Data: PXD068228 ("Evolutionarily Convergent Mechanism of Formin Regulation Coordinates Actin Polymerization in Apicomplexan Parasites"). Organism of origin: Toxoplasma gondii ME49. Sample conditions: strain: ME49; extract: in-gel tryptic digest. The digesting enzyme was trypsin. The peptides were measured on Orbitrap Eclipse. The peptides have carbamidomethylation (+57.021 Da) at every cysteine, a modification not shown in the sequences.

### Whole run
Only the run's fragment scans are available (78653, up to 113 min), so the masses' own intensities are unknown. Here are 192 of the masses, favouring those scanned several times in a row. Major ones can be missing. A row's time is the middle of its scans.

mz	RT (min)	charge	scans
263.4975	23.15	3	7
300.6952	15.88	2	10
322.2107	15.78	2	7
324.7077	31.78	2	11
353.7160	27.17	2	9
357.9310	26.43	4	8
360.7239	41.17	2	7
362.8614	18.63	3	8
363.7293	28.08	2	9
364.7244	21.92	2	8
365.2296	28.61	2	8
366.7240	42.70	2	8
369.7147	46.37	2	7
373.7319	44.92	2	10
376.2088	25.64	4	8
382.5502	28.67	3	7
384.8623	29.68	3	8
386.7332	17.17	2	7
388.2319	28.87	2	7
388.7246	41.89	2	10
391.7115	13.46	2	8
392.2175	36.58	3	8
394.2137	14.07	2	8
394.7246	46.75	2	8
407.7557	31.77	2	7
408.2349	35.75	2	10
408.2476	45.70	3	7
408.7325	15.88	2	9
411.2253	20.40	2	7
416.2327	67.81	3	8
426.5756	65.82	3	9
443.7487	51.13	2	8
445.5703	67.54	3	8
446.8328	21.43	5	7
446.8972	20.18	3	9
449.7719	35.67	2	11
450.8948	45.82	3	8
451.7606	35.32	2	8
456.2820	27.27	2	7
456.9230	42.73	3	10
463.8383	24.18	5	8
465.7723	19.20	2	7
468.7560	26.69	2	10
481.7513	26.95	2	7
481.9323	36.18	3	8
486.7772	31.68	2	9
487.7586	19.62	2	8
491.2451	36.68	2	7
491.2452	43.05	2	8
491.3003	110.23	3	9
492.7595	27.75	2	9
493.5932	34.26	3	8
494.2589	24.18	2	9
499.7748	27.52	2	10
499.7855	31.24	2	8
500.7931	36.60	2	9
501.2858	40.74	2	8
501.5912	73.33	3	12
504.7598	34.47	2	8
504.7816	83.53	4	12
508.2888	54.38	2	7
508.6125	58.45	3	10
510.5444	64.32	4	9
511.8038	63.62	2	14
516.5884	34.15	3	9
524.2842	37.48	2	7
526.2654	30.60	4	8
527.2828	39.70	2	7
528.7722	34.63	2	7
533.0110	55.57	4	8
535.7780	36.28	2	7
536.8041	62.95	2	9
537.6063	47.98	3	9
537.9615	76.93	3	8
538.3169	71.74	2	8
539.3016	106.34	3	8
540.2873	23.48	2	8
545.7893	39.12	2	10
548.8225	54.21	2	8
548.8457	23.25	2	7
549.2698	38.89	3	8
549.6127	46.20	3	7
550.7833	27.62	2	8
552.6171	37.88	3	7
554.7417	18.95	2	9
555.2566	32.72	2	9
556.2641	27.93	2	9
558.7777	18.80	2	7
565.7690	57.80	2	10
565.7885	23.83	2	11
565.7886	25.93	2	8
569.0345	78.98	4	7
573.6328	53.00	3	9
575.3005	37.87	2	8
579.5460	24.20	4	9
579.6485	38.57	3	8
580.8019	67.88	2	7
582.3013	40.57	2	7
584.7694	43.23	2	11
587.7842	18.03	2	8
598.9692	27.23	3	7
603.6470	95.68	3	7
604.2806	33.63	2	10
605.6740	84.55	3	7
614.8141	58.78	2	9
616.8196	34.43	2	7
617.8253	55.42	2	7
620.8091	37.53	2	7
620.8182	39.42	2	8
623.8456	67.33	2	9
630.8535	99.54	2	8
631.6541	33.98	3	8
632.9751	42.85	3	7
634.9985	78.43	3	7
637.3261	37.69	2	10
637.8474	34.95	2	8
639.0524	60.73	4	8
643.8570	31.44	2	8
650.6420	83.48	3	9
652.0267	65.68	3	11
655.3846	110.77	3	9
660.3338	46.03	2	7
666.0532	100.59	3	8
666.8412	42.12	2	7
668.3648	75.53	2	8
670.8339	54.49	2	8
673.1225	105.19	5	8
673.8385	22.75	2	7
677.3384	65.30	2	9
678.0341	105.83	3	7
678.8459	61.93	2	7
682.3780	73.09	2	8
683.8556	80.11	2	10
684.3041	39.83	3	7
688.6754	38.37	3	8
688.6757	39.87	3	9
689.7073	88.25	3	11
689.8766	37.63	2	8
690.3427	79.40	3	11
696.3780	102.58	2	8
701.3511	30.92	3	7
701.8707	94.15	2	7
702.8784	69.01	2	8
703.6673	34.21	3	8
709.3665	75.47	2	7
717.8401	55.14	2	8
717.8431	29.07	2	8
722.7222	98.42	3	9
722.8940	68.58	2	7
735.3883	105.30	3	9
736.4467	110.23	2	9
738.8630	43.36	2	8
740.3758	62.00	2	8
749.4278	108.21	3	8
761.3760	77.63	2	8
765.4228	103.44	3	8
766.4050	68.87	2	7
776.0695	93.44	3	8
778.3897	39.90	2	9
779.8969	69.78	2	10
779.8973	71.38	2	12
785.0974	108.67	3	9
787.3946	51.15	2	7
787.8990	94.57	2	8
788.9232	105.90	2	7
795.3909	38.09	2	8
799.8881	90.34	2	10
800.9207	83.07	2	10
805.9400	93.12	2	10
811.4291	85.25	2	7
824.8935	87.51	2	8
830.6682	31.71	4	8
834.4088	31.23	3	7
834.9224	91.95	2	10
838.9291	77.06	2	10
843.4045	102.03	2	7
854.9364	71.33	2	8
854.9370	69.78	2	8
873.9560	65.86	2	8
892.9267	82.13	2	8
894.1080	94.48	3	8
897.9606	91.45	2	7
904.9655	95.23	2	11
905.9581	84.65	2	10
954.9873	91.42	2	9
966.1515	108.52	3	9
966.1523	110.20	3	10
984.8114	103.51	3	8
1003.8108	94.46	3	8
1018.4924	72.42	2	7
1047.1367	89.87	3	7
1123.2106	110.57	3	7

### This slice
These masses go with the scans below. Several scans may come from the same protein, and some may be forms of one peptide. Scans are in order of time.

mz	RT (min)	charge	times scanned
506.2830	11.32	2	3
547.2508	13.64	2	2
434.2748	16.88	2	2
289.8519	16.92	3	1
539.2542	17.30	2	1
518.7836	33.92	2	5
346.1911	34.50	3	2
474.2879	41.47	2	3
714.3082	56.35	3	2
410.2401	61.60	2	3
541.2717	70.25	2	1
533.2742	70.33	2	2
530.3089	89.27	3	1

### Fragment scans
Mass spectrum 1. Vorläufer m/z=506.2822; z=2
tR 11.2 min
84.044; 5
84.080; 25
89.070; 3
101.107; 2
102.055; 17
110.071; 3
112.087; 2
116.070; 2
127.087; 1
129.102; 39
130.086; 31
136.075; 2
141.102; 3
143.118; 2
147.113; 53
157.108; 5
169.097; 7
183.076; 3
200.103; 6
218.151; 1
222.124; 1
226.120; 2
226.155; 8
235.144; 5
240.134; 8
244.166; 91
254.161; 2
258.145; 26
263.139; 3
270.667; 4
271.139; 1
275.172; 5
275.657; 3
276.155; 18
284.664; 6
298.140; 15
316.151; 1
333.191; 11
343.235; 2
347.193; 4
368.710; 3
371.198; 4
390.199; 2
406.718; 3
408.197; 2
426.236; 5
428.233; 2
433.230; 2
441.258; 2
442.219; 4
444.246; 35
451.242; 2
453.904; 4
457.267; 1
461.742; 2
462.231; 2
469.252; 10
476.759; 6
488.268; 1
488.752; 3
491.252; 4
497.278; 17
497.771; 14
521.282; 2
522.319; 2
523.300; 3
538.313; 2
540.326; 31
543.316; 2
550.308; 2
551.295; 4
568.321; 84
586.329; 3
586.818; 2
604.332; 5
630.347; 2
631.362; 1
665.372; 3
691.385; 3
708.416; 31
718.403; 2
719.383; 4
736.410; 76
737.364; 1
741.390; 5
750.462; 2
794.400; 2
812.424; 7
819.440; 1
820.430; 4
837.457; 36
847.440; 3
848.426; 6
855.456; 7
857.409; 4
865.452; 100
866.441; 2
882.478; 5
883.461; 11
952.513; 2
Peak assignments:
immonium E-H2O	84.044
immonium K-NH3	84.080
immonium K	101.107
immonium E	102.055
immonium R-NH3	112.087
y1-H2O	129.102
y1-NH3	130.086
PA-CO internal	141.102
y1	147.113
PA internal	169.097
PQ internal	226.120
b2	254.161
y2-H2O	258.145
b5-H2O 2+	275.657
y2	276.155
b5 2+	284.664
PAE internal	298.140
b6 2+	333.191
y3	347.193
b7 2+	368.710
y4-H2O	426.236
y8 2+	428.233
b8 2+	433.230
a4	441.258
y4	444.246
b4-H2O	451.242
b4	469.252
precursor-H2O 2+	497.278
precursor-NH3 2+	497.771
a5	540.326
y5	543.316
b5-H2O	550.308
b5-NH3	551.295
b5	568.321
y6	630.347
b6	665.372
a7	708.416
b7-H2O	718.403
b7-NH3	719.383
b7	736.410
a8	837.457
b8-H2O	847.440
b8-NH3	848.426
y8	855.456
b8	865.452
Rank 1: RPQSVPAEK (high)
Source protein: Cell division protein CDC48CY (CDC48CY, A0A125YX45)

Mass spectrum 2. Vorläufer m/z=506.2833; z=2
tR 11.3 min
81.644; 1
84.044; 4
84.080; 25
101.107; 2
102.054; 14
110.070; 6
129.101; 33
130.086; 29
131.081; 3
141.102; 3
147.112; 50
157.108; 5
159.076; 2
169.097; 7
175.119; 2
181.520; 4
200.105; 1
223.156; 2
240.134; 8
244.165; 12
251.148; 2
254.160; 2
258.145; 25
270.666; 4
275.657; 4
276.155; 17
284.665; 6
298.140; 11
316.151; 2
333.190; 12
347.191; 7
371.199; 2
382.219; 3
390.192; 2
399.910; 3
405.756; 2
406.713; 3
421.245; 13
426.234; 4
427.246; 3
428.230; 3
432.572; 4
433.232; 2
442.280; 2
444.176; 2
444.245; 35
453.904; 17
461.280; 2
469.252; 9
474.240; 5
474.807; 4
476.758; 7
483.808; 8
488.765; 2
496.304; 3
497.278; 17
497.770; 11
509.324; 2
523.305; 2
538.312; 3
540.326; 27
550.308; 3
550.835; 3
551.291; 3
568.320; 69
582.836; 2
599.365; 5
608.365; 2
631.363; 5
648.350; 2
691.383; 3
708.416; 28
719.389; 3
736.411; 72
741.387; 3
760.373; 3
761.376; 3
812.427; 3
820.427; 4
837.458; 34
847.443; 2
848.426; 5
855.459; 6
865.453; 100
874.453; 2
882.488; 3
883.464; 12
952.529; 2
Same precursor as scan 1 and at about the same time. Shared peaks include that scan's b8, b8 2+, y1, y2, y3, y4, y8 and y8 2+.
Peak assignments:
immonium E-H2O	84.044
immonium K-NH3	84.080
immonium K	101.107
immonium E	102.054
y1-H2O	129.101
y1-NH3	130.086
PA-CO internal	141.102
y1	147.112
PA internal	169.097
b2	254.160
y2-H2O	258.145
b5-H2O 2+	275.657
y2	276.155
b5 2+	284.665
PAE internal	298.140
b6 2+	333.190
y3	347.191
b3	382.219
y4-H2O	426.234
y8 2+	428.230
b8 2+	433.232
y4	444.245
b4	469.252
precursor-H2O 2+	497.278
precursor-NH3 2+	497.770
a5	540.326
b5-H2O	550.308
b5-NH3	551.291
b5	568.320
b6-NH3	648.350
a7	708.416
b7-NH3	719.389
b7	736.411
a8	837.458
b8-H2O	847.443
b8-NH3	848.426
y8	855.459
b8	865.453
Rank 1: RPQSVPAEK (high)
Source protein: Cell division protein CDC48CY (CDC48CY, A0A125YX45)

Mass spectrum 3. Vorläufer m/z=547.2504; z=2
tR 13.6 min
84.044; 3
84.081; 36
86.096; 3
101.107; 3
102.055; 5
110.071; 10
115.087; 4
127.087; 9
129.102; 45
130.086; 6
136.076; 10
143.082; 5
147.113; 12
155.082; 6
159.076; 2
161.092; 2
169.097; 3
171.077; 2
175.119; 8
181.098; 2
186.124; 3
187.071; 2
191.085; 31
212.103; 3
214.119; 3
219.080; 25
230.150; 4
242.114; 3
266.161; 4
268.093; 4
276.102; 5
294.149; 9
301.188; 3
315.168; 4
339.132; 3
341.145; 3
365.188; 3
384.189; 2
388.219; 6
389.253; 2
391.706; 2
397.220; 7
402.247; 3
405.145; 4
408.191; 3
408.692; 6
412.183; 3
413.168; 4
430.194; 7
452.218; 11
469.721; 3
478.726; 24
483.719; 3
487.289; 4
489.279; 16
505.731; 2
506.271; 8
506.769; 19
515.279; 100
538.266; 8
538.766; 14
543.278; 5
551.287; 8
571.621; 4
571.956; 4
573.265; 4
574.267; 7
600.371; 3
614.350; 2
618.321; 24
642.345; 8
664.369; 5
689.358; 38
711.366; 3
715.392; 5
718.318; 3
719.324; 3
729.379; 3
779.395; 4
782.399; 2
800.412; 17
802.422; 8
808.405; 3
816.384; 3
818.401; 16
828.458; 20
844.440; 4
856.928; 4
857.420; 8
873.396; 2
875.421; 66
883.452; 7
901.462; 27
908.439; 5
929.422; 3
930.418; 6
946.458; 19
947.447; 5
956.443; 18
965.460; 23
Peak assignments:
immonium E-H2O	84.044
immonium L/I	86.096
immonium E	102.055
b2-CH4SO	155.082
y1	175.119
a2	191.085
b3-CH4SO	212.103
b2	219.080
b3	276.102
b4-CH4SO	341.145
y3	402.247
b4	405.145
b5-CH4SO	412.183
y4	489.279
y5	618.321
y6	689.358
y7	818.401
y8-H2O	857.420
y8	875.421
y9	946.458
Rank 1: M(ox)AGEAESNLR (high)
Source protein: Cell division protein CDC48CY (CDC48CY, A0A125YX45)
Probable second peptide in the scan: KGEDIVSAM(ox)K, 2+, precursor 547.28. Ions: y1 147.113, b2 186.124, y2 294.149, b3 315.168, y3 365.188, b4 430.194, y4 452.218, b5 543.278, y5 551.287, b6 642.345, y6 664.369, b7 729.379, y7 779.395, b8 800.412, y8 908.439, b9 947.447, y9 965.460

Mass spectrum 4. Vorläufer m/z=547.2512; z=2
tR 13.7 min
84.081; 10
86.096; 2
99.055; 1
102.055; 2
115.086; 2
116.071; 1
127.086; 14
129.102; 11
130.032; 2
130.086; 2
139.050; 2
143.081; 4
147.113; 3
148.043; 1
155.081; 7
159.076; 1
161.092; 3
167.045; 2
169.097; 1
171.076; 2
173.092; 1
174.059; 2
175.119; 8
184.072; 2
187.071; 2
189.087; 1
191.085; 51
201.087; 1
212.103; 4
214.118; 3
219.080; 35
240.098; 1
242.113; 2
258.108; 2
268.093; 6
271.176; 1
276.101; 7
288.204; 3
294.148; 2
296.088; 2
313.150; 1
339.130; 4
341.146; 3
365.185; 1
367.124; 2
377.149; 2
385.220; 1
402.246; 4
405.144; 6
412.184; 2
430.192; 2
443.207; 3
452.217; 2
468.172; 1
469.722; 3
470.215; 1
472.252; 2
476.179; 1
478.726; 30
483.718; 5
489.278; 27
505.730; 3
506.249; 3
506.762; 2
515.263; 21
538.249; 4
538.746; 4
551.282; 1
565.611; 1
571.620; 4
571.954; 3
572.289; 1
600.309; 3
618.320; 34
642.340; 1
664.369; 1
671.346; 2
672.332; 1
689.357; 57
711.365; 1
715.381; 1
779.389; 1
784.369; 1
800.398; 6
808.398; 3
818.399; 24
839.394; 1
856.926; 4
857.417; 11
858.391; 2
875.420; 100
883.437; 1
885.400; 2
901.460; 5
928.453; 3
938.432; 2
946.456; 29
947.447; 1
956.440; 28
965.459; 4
The same precursor as scan 3 and at about the same time. The peaks in common include scan 3's y1, y3, y4, y5, y6, y7, y8 and y9.
Peak assignments:
immonium L/I	86.096
immonium E	102.055
b2-CH4SO	155.081
GE-CO internal	159.076
EA-CO internal	173.092
y1	175.119
GE internal	187.071
a2	191.085
EA internal	201.087
b3-CH4SO	212.103
b2	219.080
AGE-H2O internal	240.098
AGE internal	258.108
y2-NH3	271.176
b3	276.101
y2	288.204
b4-CH4SO	341.146
a4	377.149
y3-NH3	385.220
y3	402.246
b4	405.144
b5-CH4SO	412.184
y4-NH3	472.252
b5	476.179
y4	489.278
precursor-H2O 2+	538.249
precursor-H2O 2+ isotope	538.746
y5-H2O	600.309
y5	618.320
y6-H2O	671.346
y6-NH3	672.332
y6	689.357
y7	818.399
y8-H2O	857.417
y8-NH3	858.391
y8	875.420
y9-H2O	928.453
y9	946.456
Rank 1: M(ox)AGEAESNLR (high)
Source protein: Cell division protein CDC48CY (CDC48CY, A0A125YX45)
Probable second peptide in the scan: KGEDIVSAM(ox)K, 2+, precursor 547.28. Ions: y1 147.113, y2 294.148, y3 365.185, b4 430.192, y4 452.217, y5 551.282, y6 664.369, b9 947.447, y9 965.459

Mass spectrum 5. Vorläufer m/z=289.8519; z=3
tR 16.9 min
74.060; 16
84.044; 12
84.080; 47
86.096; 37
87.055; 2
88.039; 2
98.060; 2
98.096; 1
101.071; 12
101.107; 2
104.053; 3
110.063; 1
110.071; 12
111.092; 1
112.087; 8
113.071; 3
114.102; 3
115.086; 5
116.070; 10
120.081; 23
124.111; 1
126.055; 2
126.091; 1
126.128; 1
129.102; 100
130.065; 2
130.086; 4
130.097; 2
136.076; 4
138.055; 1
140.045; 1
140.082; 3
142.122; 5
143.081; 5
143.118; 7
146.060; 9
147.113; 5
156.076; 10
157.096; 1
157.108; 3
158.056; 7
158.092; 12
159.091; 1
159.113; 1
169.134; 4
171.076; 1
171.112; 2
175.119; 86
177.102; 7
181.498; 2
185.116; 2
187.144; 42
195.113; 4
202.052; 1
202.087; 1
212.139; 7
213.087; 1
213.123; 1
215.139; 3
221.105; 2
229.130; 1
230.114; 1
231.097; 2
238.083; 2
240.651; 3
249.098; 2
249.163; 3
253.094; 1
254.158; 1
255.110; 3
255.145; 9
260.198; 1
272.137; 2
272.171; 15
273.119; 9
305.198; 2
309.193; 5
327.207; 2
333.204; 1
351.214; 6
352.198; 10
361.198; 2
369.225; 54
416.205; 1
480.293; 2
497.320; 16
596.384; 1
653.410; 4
Peak assignments:
a1	74.060
immonium K-NH3	84.080
immonium L/I	86.096
immonium K	101.107
immonium R-NH3	112.087
GV-CO internal	129.102
LG-CO internal	143.118
GV internal	157.096
y1-H2O	157.108
y1-NH3	158.092
LG internal	171.112
y1	175.119
y3 2+	185.116
a2	187.144
PP internal	195.113
b2	215.139
y4-NH3 2+	240.651
y4 2+	249.163
y2-NH3	255.145
y2	272.171
y6 2+	327.207
y3-H2O	351.214
y3-NH3	352.198
y3	369.225
y4-NH3	480.293
y4	497.320
y6	653.410
Rank 1: TLGVKPPR (high)
Source protein: Cell division protein CDC48CY (CDC48CY, A0A125YX45)

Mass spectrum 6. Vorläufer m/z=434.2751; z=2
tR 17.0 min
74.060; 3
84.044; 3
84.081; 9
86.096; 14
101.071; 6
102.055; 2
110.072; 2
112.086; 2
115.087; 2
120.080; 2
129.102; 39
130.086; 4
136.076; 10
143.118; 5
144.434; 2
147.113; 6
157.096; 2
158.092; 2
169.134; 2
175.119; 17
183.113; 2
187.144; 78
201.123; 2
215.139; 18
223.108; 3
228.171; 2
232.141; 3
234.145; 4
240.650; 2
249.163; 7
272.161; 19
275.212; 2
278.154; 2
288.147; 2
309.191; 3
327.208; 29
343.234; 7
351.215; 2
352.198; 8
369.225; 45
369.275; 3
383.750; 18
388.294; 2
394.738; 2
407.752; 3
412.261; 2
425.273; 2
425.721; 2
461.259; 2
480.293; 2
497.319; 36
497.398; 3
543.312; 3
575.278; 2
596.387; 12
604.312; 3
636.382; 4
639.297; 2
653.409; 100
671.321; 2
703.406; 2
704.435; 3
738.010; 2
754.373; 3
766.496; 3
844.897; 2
Same neutral mass as scan 5, in a different charge state and at about the same time. The peaks in common include scan 5's b2, y1, y3, y4, y4 2+, y6 and y6 2+.
Peak assignments:
a1	74.060
immonium K-NH3	84.081
immonium L/I	86.096
immonium R-NH3	112.086
GV-CO internal	129.102
GV internal	157.096
y1-NH3	158.092
y1	175.119
a2	187.144
b2	215.139
VK internal	228.171
y4-NH3 2+	240.650
y4 2+	249.163
b3	272.161
y6 2+	327.208
y3-H2O	351.215
y3-NH3	352.198
y3	369.225
y7 2+	383.750
precursor-H2O 2+	425.273
y4-NH3	480.293
y4	497.319
y6-NH3	636.382
y6	653.409
y7	766.496
Rank 1: TLGVKPPR (high)
Source protein: Cell division protein CDC48CY (CDC48CY, A0A125YX45)

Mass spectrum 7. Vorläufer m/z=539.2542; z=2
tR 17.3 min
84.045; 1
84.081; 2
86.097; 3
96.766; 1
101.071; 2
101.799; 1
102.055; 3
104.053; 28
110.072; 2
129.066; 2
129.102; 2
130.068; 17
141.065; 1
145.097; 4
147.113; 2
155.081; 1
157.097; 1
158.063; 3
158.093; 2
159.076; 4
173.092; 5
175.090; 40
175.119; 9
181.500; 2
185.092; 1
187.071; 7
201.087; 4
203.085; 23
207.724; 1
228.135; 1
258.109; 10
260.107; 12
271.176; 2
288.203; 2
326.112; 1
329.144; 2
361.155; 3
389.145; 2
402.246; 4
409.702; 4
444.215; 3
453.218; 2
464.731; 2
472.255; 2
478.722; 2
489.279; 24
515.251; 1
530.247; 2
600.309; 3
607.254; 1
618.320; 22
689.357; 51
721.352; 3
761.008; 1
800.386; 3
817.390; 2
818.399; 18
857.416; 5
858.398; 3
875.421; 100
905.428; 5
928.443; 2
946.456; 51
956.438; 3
Compared with scan 3, the neutral mass is about 15.99 Da lighter. Shared peaks include scan 3's y1, y3, y4, y5, y6, y7, y8 and y9. Shifted by that mass: scan 3's b2 to 203.085, b3 to 260.107, b4 to 389.145.
Peak assignments:
immonium E-H2O	84.045
immonium L/I	86.097
AG-CO internal	101.071
immonium E	102.055
immonium M	104.053
AG internal	129.066
y1-NH3	158.093
GE-CO internal	159.076
EA-CO internal	173.092
a2	175.090
y1	175.119
GE internal	187.071
EA internal	201.087
b2	203.085
NL internal	228.135
AGE internal	258.109
b3	260.107
y2-NH3	271.176
y2	288.203
AGEA internal	329.144
a4	361.155
b4	389.145
y3	402.246
y7 2+	409.702
y9-H2O 2+	464.731
y4-NH3	472.255
y4	489.279
precursor-H2O 2+	530.247
y5-H2O	600.309
y5	618.320
y6	689.357
y7-H2O	800.386
y7	818.399
y8-H2O	857.416
y8-NH3	858.398
y8	875.421
y9-H2O	928.443
y9	946.456
Rank 1: MAGEAESNLR (high)
Source protein: Cell division protein CDC48CY (CDC48CY, A0A125YX45)

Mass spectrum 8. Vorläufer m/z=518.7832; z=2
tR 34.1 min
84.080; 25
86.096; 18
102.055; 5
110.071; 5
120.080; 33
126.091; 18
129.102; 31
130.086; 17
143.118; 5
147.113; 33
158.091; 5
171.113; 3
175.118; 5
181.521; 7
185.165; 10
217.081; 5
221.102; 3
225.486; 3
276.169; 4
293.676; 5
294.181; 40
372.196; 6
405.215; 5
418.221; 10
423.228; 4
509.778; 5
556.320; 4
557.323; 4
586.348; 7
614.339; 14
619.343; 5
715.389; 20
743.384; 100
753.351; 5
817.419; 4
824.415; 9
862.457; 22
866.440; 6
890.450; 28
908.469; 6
Peak assignments:
immonium K-NH3	84.080
immonium E	102.055
immonium F	120.080
y1-H2O	129.102
y1-NH3	130.086
y1	147.113
y2-H2O	276.169
y2	294.181
b7 2+	372.196
y3-H2O	405.215
b4	418.221
y3	423.228
precursor-H2O 2+	509.778
a6	586.348
b6	614.339
y5	619.343
a7	715.389
b7	743.384
a8	862.457
b8	890.450
Rank 1: GGFRPVEFK (high)
Source protein: Cell division protein CDC48CY (CDC48CY, A0A125YX45)

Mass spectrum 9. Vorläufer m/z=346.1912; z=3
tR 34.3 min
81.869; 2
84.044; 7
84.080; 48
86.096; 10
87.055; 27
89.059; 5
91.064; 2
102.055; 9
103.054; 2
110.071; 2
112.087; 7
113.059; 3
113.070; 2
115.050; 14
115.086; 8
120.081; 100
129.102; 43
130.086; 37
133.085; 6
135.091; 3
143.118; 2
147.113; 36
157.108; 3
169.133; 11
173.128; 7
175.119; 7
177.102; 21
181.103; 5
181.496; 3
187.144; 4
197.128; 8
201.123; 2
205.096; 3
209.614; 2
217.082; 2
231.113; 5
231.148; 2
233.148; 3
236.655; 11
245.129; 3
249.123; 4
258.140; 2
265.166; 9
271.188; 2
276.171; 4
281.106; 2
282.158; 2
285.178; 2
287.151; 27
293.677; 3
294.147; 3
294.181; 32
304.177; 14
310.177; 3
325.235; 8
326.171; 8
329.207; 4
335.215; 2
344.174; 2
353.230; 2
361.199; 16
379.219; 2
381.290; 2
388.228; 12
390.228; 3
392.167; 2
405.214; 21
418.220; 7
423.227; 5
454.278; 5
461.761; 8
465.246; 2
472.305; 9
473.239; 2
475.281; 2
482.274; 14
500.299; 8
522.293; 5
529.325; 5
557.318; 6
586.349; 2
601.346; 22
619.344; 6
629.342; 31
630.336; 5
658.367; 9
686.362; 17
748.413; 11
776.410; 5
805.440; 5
The same neutral mass as scan 8, at another charge and at about the same time. Recurring here: scan 8's b4, y1, y2, y3 and y5.
Peak assignments:
immonium E-H2O	84.044
immonium K-NH3	84.080
a2	87.055
immonium E	102.055
immonium R-NH3	112.087
b2	115.050
immonium F	120.081
y1-H2O	129.102
y1-NH3	130.086
y1	147.113
b4 2+	209.614
b5 2+	258.140
y2-H2O	276.171
y2	294.181
y5 2+	310.177
PVE internal	326.171
RPV internal	353.230
GFR internal	361.199
y6-H2O 2+	379.219
y6 2+	388.228
a4	390.228
y3-H2O	405.214
b4	418.220
y3	423.227
y7 2+	461.761
PVEF internal	473.239
RPVE internal	482.274
FRPV internal	500.299
y4	522.293
y5	619.344
Rank 1: GGFRPVEFK (high)
Source protein: Cell division protein CDC48CY (CDC48CY, A0A125YX45)

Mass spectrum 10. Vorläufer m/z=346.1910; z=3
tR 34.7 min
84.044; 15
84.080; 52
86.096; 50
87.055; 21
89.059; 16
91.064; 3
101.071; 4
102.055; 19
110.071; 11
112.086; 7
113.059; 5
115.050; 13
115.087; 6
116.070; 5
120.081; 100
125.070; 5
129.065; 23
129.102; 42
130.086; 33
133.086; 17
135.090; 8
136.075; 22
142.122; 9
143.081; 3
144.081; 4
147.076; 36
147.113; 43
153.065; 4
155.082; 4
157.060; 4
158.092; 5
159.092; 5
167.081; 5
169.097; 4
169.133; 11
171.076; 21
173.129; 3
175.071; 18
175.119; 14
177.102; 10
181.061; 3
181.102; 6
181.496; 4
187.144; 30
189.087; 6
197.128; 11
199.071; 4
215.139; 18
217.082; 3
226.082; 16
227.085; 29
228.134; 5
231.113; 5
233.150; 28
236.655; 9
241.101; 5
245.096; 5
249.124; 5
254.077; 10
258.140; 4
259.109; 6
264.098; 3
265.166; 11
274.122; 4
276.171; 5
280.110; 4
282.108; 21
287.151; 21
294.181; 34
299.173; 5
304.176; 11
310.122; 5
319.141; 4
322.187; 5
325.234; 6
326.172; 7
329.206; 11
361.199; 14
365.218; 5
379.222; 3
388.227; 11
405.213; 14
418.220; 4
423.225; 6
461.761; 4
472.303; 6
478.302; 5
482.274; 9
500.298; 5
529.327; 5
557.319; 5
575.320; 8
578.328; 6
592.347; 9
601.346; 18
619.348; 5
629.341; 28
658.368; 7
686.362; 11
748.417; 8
The same precursor as scan 9 and at about the same time. Shared peaks include that scan's b4, b5 2+, y1, y2, y3, y5, y6 2+ and y7 2+.
Peak assignments:
immonium E-H2O	84.044
immonium K-NH3	84.080
a2	87.055
immonium E	102.055
immonium R-NH3	112.086
b2	115.050
immonium F	120.081
y1-H2O	129.102
y1-NH3	130.086
y1	147.113
b5 2+	258.140
y2-H2O	276.171
y2	294.181
PVE internal	326.172
GFR internal	361.199
y6-H2O 2+	379.222
y6 2+	388.227
y3-H2O	405.213
b4	418.220
y3	423.225
y7 2+	461.761
RPVE internal	482.274
FRPV internal	500.298
y5	619.348
Rank 1: GGFRPVEFK (high)
Source protein: Cell division protein CDC48CY (CDC48CY, A0A125YX45)

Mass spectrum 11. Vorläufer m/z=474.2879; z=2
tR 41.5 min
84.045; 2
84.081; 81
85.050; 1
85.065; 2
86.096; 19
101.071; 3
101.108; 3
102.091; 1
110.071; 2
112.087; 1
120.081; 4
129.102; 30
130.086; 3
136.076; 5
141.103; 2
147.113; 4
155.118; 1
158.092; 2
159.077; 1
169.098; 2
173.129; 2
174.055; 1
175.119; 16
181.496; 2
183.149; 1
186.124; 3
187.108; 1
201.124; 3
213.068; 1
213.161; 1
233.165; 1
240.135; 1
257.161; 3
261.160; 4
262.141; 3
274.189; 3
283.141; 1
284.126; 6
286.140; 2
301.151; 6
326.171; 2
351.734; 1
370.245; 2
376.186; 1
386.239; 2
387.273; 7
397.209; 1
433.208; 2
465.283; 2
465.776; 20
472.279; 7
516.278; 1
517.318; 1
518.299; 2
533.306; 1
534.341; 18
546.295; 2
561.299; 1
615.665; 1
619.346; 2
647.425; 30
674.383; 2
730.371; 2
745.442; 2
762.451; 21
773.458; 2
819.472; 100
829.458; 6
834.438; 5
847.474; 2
Peak assignments:
immonium K-NH3	84.081
immonium L/I	86.096
a1	101.108
immonium R-NH3	112.087
immonium F	120.081
y1-NH3	158.092
b2-NH3	169.098
y1	175.119
b2	186.124
LV internal	213.161
LF-CO internal	233.165
y2-NH3	257.161
LF internal	261.160
y2	274.189
b3-H2O	283.141
b3-NH3	284.126
GDL internal	286.140
b3	301.151
y3-NH3	370.245
DLF internal	376.186
y3	387.273
b4-NH3	397.209
GDLF internal	433.208
precursor-H2O 2+	465.283
precursor-NH3 2+	465.776
y4-NH3	517.318
a5	533.306
y4	534.341
b5	561.299
y5	647.425
b6	674.383
y6	762.451
b7	773.458
y7	819.472
Rank 1: KGDLFLVR (high)
Source protein: Cell division protein CDC48CY (CDC48CY, A0A125YX45)

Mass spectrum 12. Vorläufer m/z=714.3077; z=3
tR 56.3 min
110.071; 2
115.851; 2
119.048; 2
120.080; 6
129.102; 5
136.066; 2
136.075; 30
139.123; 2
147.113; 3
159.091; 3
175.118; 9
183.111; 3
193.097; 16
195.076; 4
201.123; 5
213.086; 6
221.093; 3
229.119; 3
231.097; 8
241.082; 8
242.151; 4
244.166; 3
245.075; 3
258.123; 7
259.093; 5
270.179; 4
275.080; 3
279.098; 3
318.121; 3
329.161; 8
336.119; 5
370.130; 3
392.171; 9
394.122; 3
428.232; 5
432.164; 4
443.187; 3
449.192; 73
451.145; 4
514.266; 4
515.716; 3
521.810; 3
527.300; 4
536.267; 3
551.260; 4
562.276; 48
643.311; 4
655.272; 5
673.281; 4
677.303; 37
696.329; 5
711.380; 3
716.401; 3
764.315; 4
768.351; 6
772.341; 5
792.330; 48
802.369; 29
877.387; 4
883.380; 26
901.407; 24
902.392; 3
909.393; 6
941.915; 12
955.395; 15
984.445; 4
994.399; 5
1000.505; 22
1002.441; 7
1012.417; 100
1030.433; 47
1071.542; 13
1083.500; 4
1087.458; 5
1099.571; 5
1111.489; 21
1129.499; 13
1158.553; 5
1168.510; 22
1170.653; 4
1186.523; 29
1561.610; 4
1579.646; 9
Peak assignments:
immonium Y	136.075
y1	175.118
GY-CO internal	193.097
LD-CO internal	201.123
GY internal	221.093
LD internal	229.119
a2	231.097
b2-H2O	241.082
DE internal	245.075
b2	259.093
GGC internal	275.080
YD internal	279.098
y2-NH3	318.121
GYD internal	336.119
y3	392.171
YDD internal	394.122
y4-NH3	432.164
y4	449.192
GYDD internal	451.145
ERLD internal	514.266
b8 2+	515.716
y5	562.276
b5-H2O	655.272
b5	673.281
y6	677.303
b6-H2O	768.351
y7	792.330
y15 2+	877.387
b7-H2O	883.380
y16 2+	941.915
y8	955.395
y9-H2O	994.399
a8	1002.441
y9	1012.417
b8	1030.433
y10	1111.489
b9	1129.499
b10-H2O	1168.510
b10	1186.523
b13	1579.646
Rank 1: EEEERLDEVGYDDIGGCR (high)
Source protein: Cell division protein CDC48CY (CDC48CY, A0A125YX45)

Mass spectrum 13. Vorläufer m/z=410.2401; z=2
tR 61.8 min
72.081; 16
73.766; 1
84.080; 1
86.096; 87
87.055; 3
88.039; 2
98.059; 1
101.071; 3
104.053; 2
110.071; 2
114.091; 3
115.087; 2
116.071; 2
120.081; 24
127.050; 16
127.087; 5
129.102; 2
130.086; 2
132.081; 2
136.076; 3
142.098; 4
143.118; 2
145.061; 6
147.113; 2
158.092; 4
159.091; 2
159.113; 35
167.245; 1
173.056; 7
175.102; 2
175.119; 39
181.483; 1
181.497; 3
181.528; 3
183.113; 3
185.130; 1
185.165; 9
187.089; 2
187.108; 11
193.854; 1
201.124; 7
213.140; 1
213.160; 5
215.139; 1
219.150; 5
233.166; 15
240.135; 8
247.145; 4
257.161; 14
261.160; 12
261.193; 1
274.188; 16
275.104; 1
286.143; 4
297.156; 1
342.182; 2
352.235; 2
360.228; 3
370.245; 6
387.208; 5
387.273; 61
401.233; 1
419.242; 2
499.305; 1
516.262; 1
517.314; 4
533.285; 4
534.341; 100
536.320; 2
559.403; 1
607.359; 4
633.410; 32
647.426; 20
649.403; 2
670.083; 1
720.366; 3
Against scan 11, the neutral mass is about 128.10 Da lighter. Shared peaks include that scan's y1, y2, y3, y4 and y5. Moved by the same mass: scan 11's b3 to 173.056 (b2 here).
Peak assignments:
immonium V	72.081
immonium L/I	86.096
immonium D	88.039
immonium F	120.081
a2	145.061
y1-NH3	158.092
b2	173.056
y1	175.119
LV-CO internal	185.165
LV internal	213.160
LF-CO internal	233.166
y2-NH3	257.161
LF internal	261.160
y2	274.188
b3	286.143
FLV internal	360.228
y3-NH3	370.245
y3	387.273
precursor-H2O 2+	401.233
y4-NH3	517.314
y4	534.341
y5	647.426
Rank 1: GDLFLVR (high)
Source protein: Cell division protein CDC48CY (CDC48CY, A0A125YX45)

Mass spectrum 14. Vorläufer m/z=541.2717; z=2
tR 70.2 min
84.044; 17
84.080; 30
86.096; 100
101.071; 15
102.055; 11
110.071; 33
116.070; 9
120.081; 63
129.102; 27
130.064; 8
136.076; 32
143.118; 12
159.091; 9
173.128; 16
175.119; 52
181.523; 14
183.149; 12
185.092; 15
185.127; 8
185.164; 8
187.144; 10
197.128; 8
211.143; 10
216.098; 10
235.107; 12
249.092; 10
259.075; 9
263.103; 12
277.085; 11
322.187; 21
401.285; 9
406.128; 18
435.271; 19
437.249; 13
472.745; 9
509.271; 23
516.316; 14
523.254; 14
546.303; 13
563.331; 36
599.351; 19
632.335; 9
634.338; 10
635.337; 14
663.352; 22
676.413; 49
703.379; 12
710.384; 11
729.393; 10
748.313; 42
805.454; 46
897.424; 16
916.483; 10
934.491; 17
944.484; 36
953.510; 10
Peak assignments:
immonium E-H2O	84.044
immonium L/I	86.096
immonium Q	101.071
immonium E	102.055
immonium F	120.081
y1	175.119
a2	249.092
b2-H2O	259.075
b2	277.085
y2	322.187
b3	406.128
y3	435.271
precursor-CH4SO 2+	509.271
y4-NH3	546.303
y4	563.331
y5	676.413
y6	805.454
y7-H2O	916.483
y7	934.491
Rank 1: M(ox)EELQIFR (high)
Source protein: Cell division protein CDC48CY (CDC48CY, A0A125YX45)

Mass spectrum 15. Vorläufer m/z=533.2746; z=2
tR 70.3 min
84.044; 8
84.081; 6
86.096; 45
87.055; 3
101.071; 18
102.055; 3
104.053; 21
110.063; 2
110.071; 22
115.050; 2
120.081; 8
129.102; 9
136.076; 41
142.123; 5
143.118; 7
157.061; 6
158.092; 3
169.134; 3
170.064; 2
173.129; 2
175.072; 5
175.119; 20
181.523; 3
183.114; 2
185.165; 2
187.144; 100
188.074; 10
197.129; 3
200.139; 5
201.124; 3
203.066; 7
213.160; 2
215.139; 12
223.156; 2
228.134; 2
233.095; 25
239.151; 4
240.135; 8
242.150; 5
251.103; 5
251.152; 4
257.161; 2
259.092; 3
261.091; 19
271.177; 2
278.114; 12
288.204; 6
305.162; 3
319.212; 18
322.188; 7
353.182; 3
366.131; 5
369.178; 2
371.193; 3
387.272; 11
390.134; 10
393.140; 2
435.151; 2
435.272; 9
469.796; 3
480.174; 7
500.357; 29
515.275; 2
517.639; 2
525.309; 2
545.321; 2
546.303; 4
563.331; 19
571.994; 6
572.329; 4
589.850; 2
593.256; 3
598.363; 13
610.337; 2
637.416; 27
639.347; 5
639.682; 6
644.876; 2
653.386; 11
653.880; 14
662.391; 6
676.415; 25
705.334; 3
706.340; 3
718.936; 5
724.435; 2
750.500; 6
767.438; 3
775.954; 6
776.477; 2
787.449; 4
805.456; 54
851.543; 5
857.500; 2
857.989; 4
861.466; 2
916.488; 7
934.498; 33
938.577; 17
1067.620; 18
Compared with scan 14, the neutral mass is about 15.99 Da lighter. Shared peaks include that scan's y1, y2, y3, y4, y5, y6 and y7. Moved by the same mass: that scan's b2 to 261.091, b3 to 390.134.
Peak assignments:
immonium E-H2O	84.044
immonium L/I	86.096
immonium Q	101.071
immonium E	102.055
immonium M	104.053
immonium F	120.081
y1-NH3	158.092
y1	175.119
a2	233.095
b2	261.091
y2-NH3	305.162
y2	322.188
ELQ-H2O internal	353.182
ELQ internal	371.193
b3	390.134
y3	435.272
y4-H2O	545.321
y4-NH3	546.303
y4	563.331
y5	676.415
y6-H2O	787.449
y6	805.456
y7-H2O	916.488
y7	934.498
Rank 1: MEELQIFR (high)
Source protein: Cell division protein CDC48CY (CDC48CY, A0A125YX45)

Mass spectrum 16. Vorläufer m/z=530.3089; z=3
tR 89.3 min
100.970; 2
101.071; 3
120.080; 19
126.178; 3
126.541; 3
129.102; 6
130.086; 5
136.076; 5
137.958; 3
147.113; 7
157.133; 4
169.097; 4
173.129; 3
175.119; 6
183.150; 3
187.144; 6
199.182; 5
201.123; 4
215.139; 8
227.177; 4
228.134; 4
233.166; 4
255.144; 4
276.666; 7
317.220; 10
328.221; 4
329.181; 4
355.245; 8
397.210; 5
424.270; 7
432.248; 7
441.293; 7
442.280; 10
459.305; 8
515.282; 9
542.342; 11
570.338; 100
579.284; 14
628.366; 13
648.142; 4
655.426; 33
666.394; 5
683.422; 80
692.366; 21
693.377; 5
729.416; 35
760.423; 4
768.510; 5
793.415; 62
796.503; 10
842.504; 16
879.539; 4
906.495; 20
Peak assignments:
immonium Q	101.071
b2-NH3 2+	120.080
y1-H2O	129.102
y1-NH3	130.086
y1	147.113
LT-CO internal	187.144
LL-CO internal	199.182
LT internal	215.139
LL internal	227.177
b5-H2O 2+	276.666
y3	317.220
LLT internal	328.221
SQL internal	329.181
b3	355.245
y7 2+	397.210
b4-H2O	424.270
y4	432.248
b4	442.280
y5-CH4SO	515.282
a5	542.342
b5	570.338
y5	579.284
y6-CH4SO	628.366
a6	655.426
b6-NH3	666.394
b6	683.422
y6	692.366
y7-CH4SO	729.416
a7	768.510
y7	793.415
b7	796.503
y8-CH4SO	842.504
b8-H2O	879.539
y8	906.495
Rank 1: RVVSQLLTLM(ox)DGLK (high)
Source protein: Cell division protein CDC48CY (CDC48CY, A0A125YX45)

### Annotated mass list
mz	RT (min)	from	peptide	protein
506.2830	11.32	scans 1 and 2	RPQSVPAEK	CDC48CY
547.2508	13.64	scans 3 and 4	M(ox)AGEAESNLR	CDC48CY
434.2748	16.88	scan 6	TLGVKPPR	CDC48CY
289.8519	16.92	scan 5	TLGVKPPR	CDC48CY
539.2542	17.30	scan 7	MAGEAESNLR	CDC48CY
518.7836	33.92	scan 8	GGFRPVEFK	CDC48CY
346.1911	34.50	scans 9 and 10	GGFRPVEFK	CDC48CY
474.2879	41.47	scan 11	KGDLFLVR	CDC48CY
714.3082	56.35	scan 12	EEEERLDEVGYDDIGGCR	CDC48CY
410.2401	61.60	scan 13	GDLFLVR	CDC48CY
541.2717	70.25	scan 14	M(ox)EELQIFR	CDC48CY
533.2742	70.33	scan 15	MEELQIFR	CDC48CY
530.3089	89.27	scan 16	RVVSQLLTLM(ox)DGLK	CDC48CY

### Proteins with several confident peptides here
- Scans 1, 2, 3, 4, 5, 6, 7, 8, 9, 10, 11, 12, 13, 14, 15 and 16: 9 peptides of Cell division protein CDC48CY (CDC48CY, A0A125YX45). These scans cover residues 7-15, 48-55, 150-166, 199-216, 238-245, 284-293 and 329-342 of its 811 residues.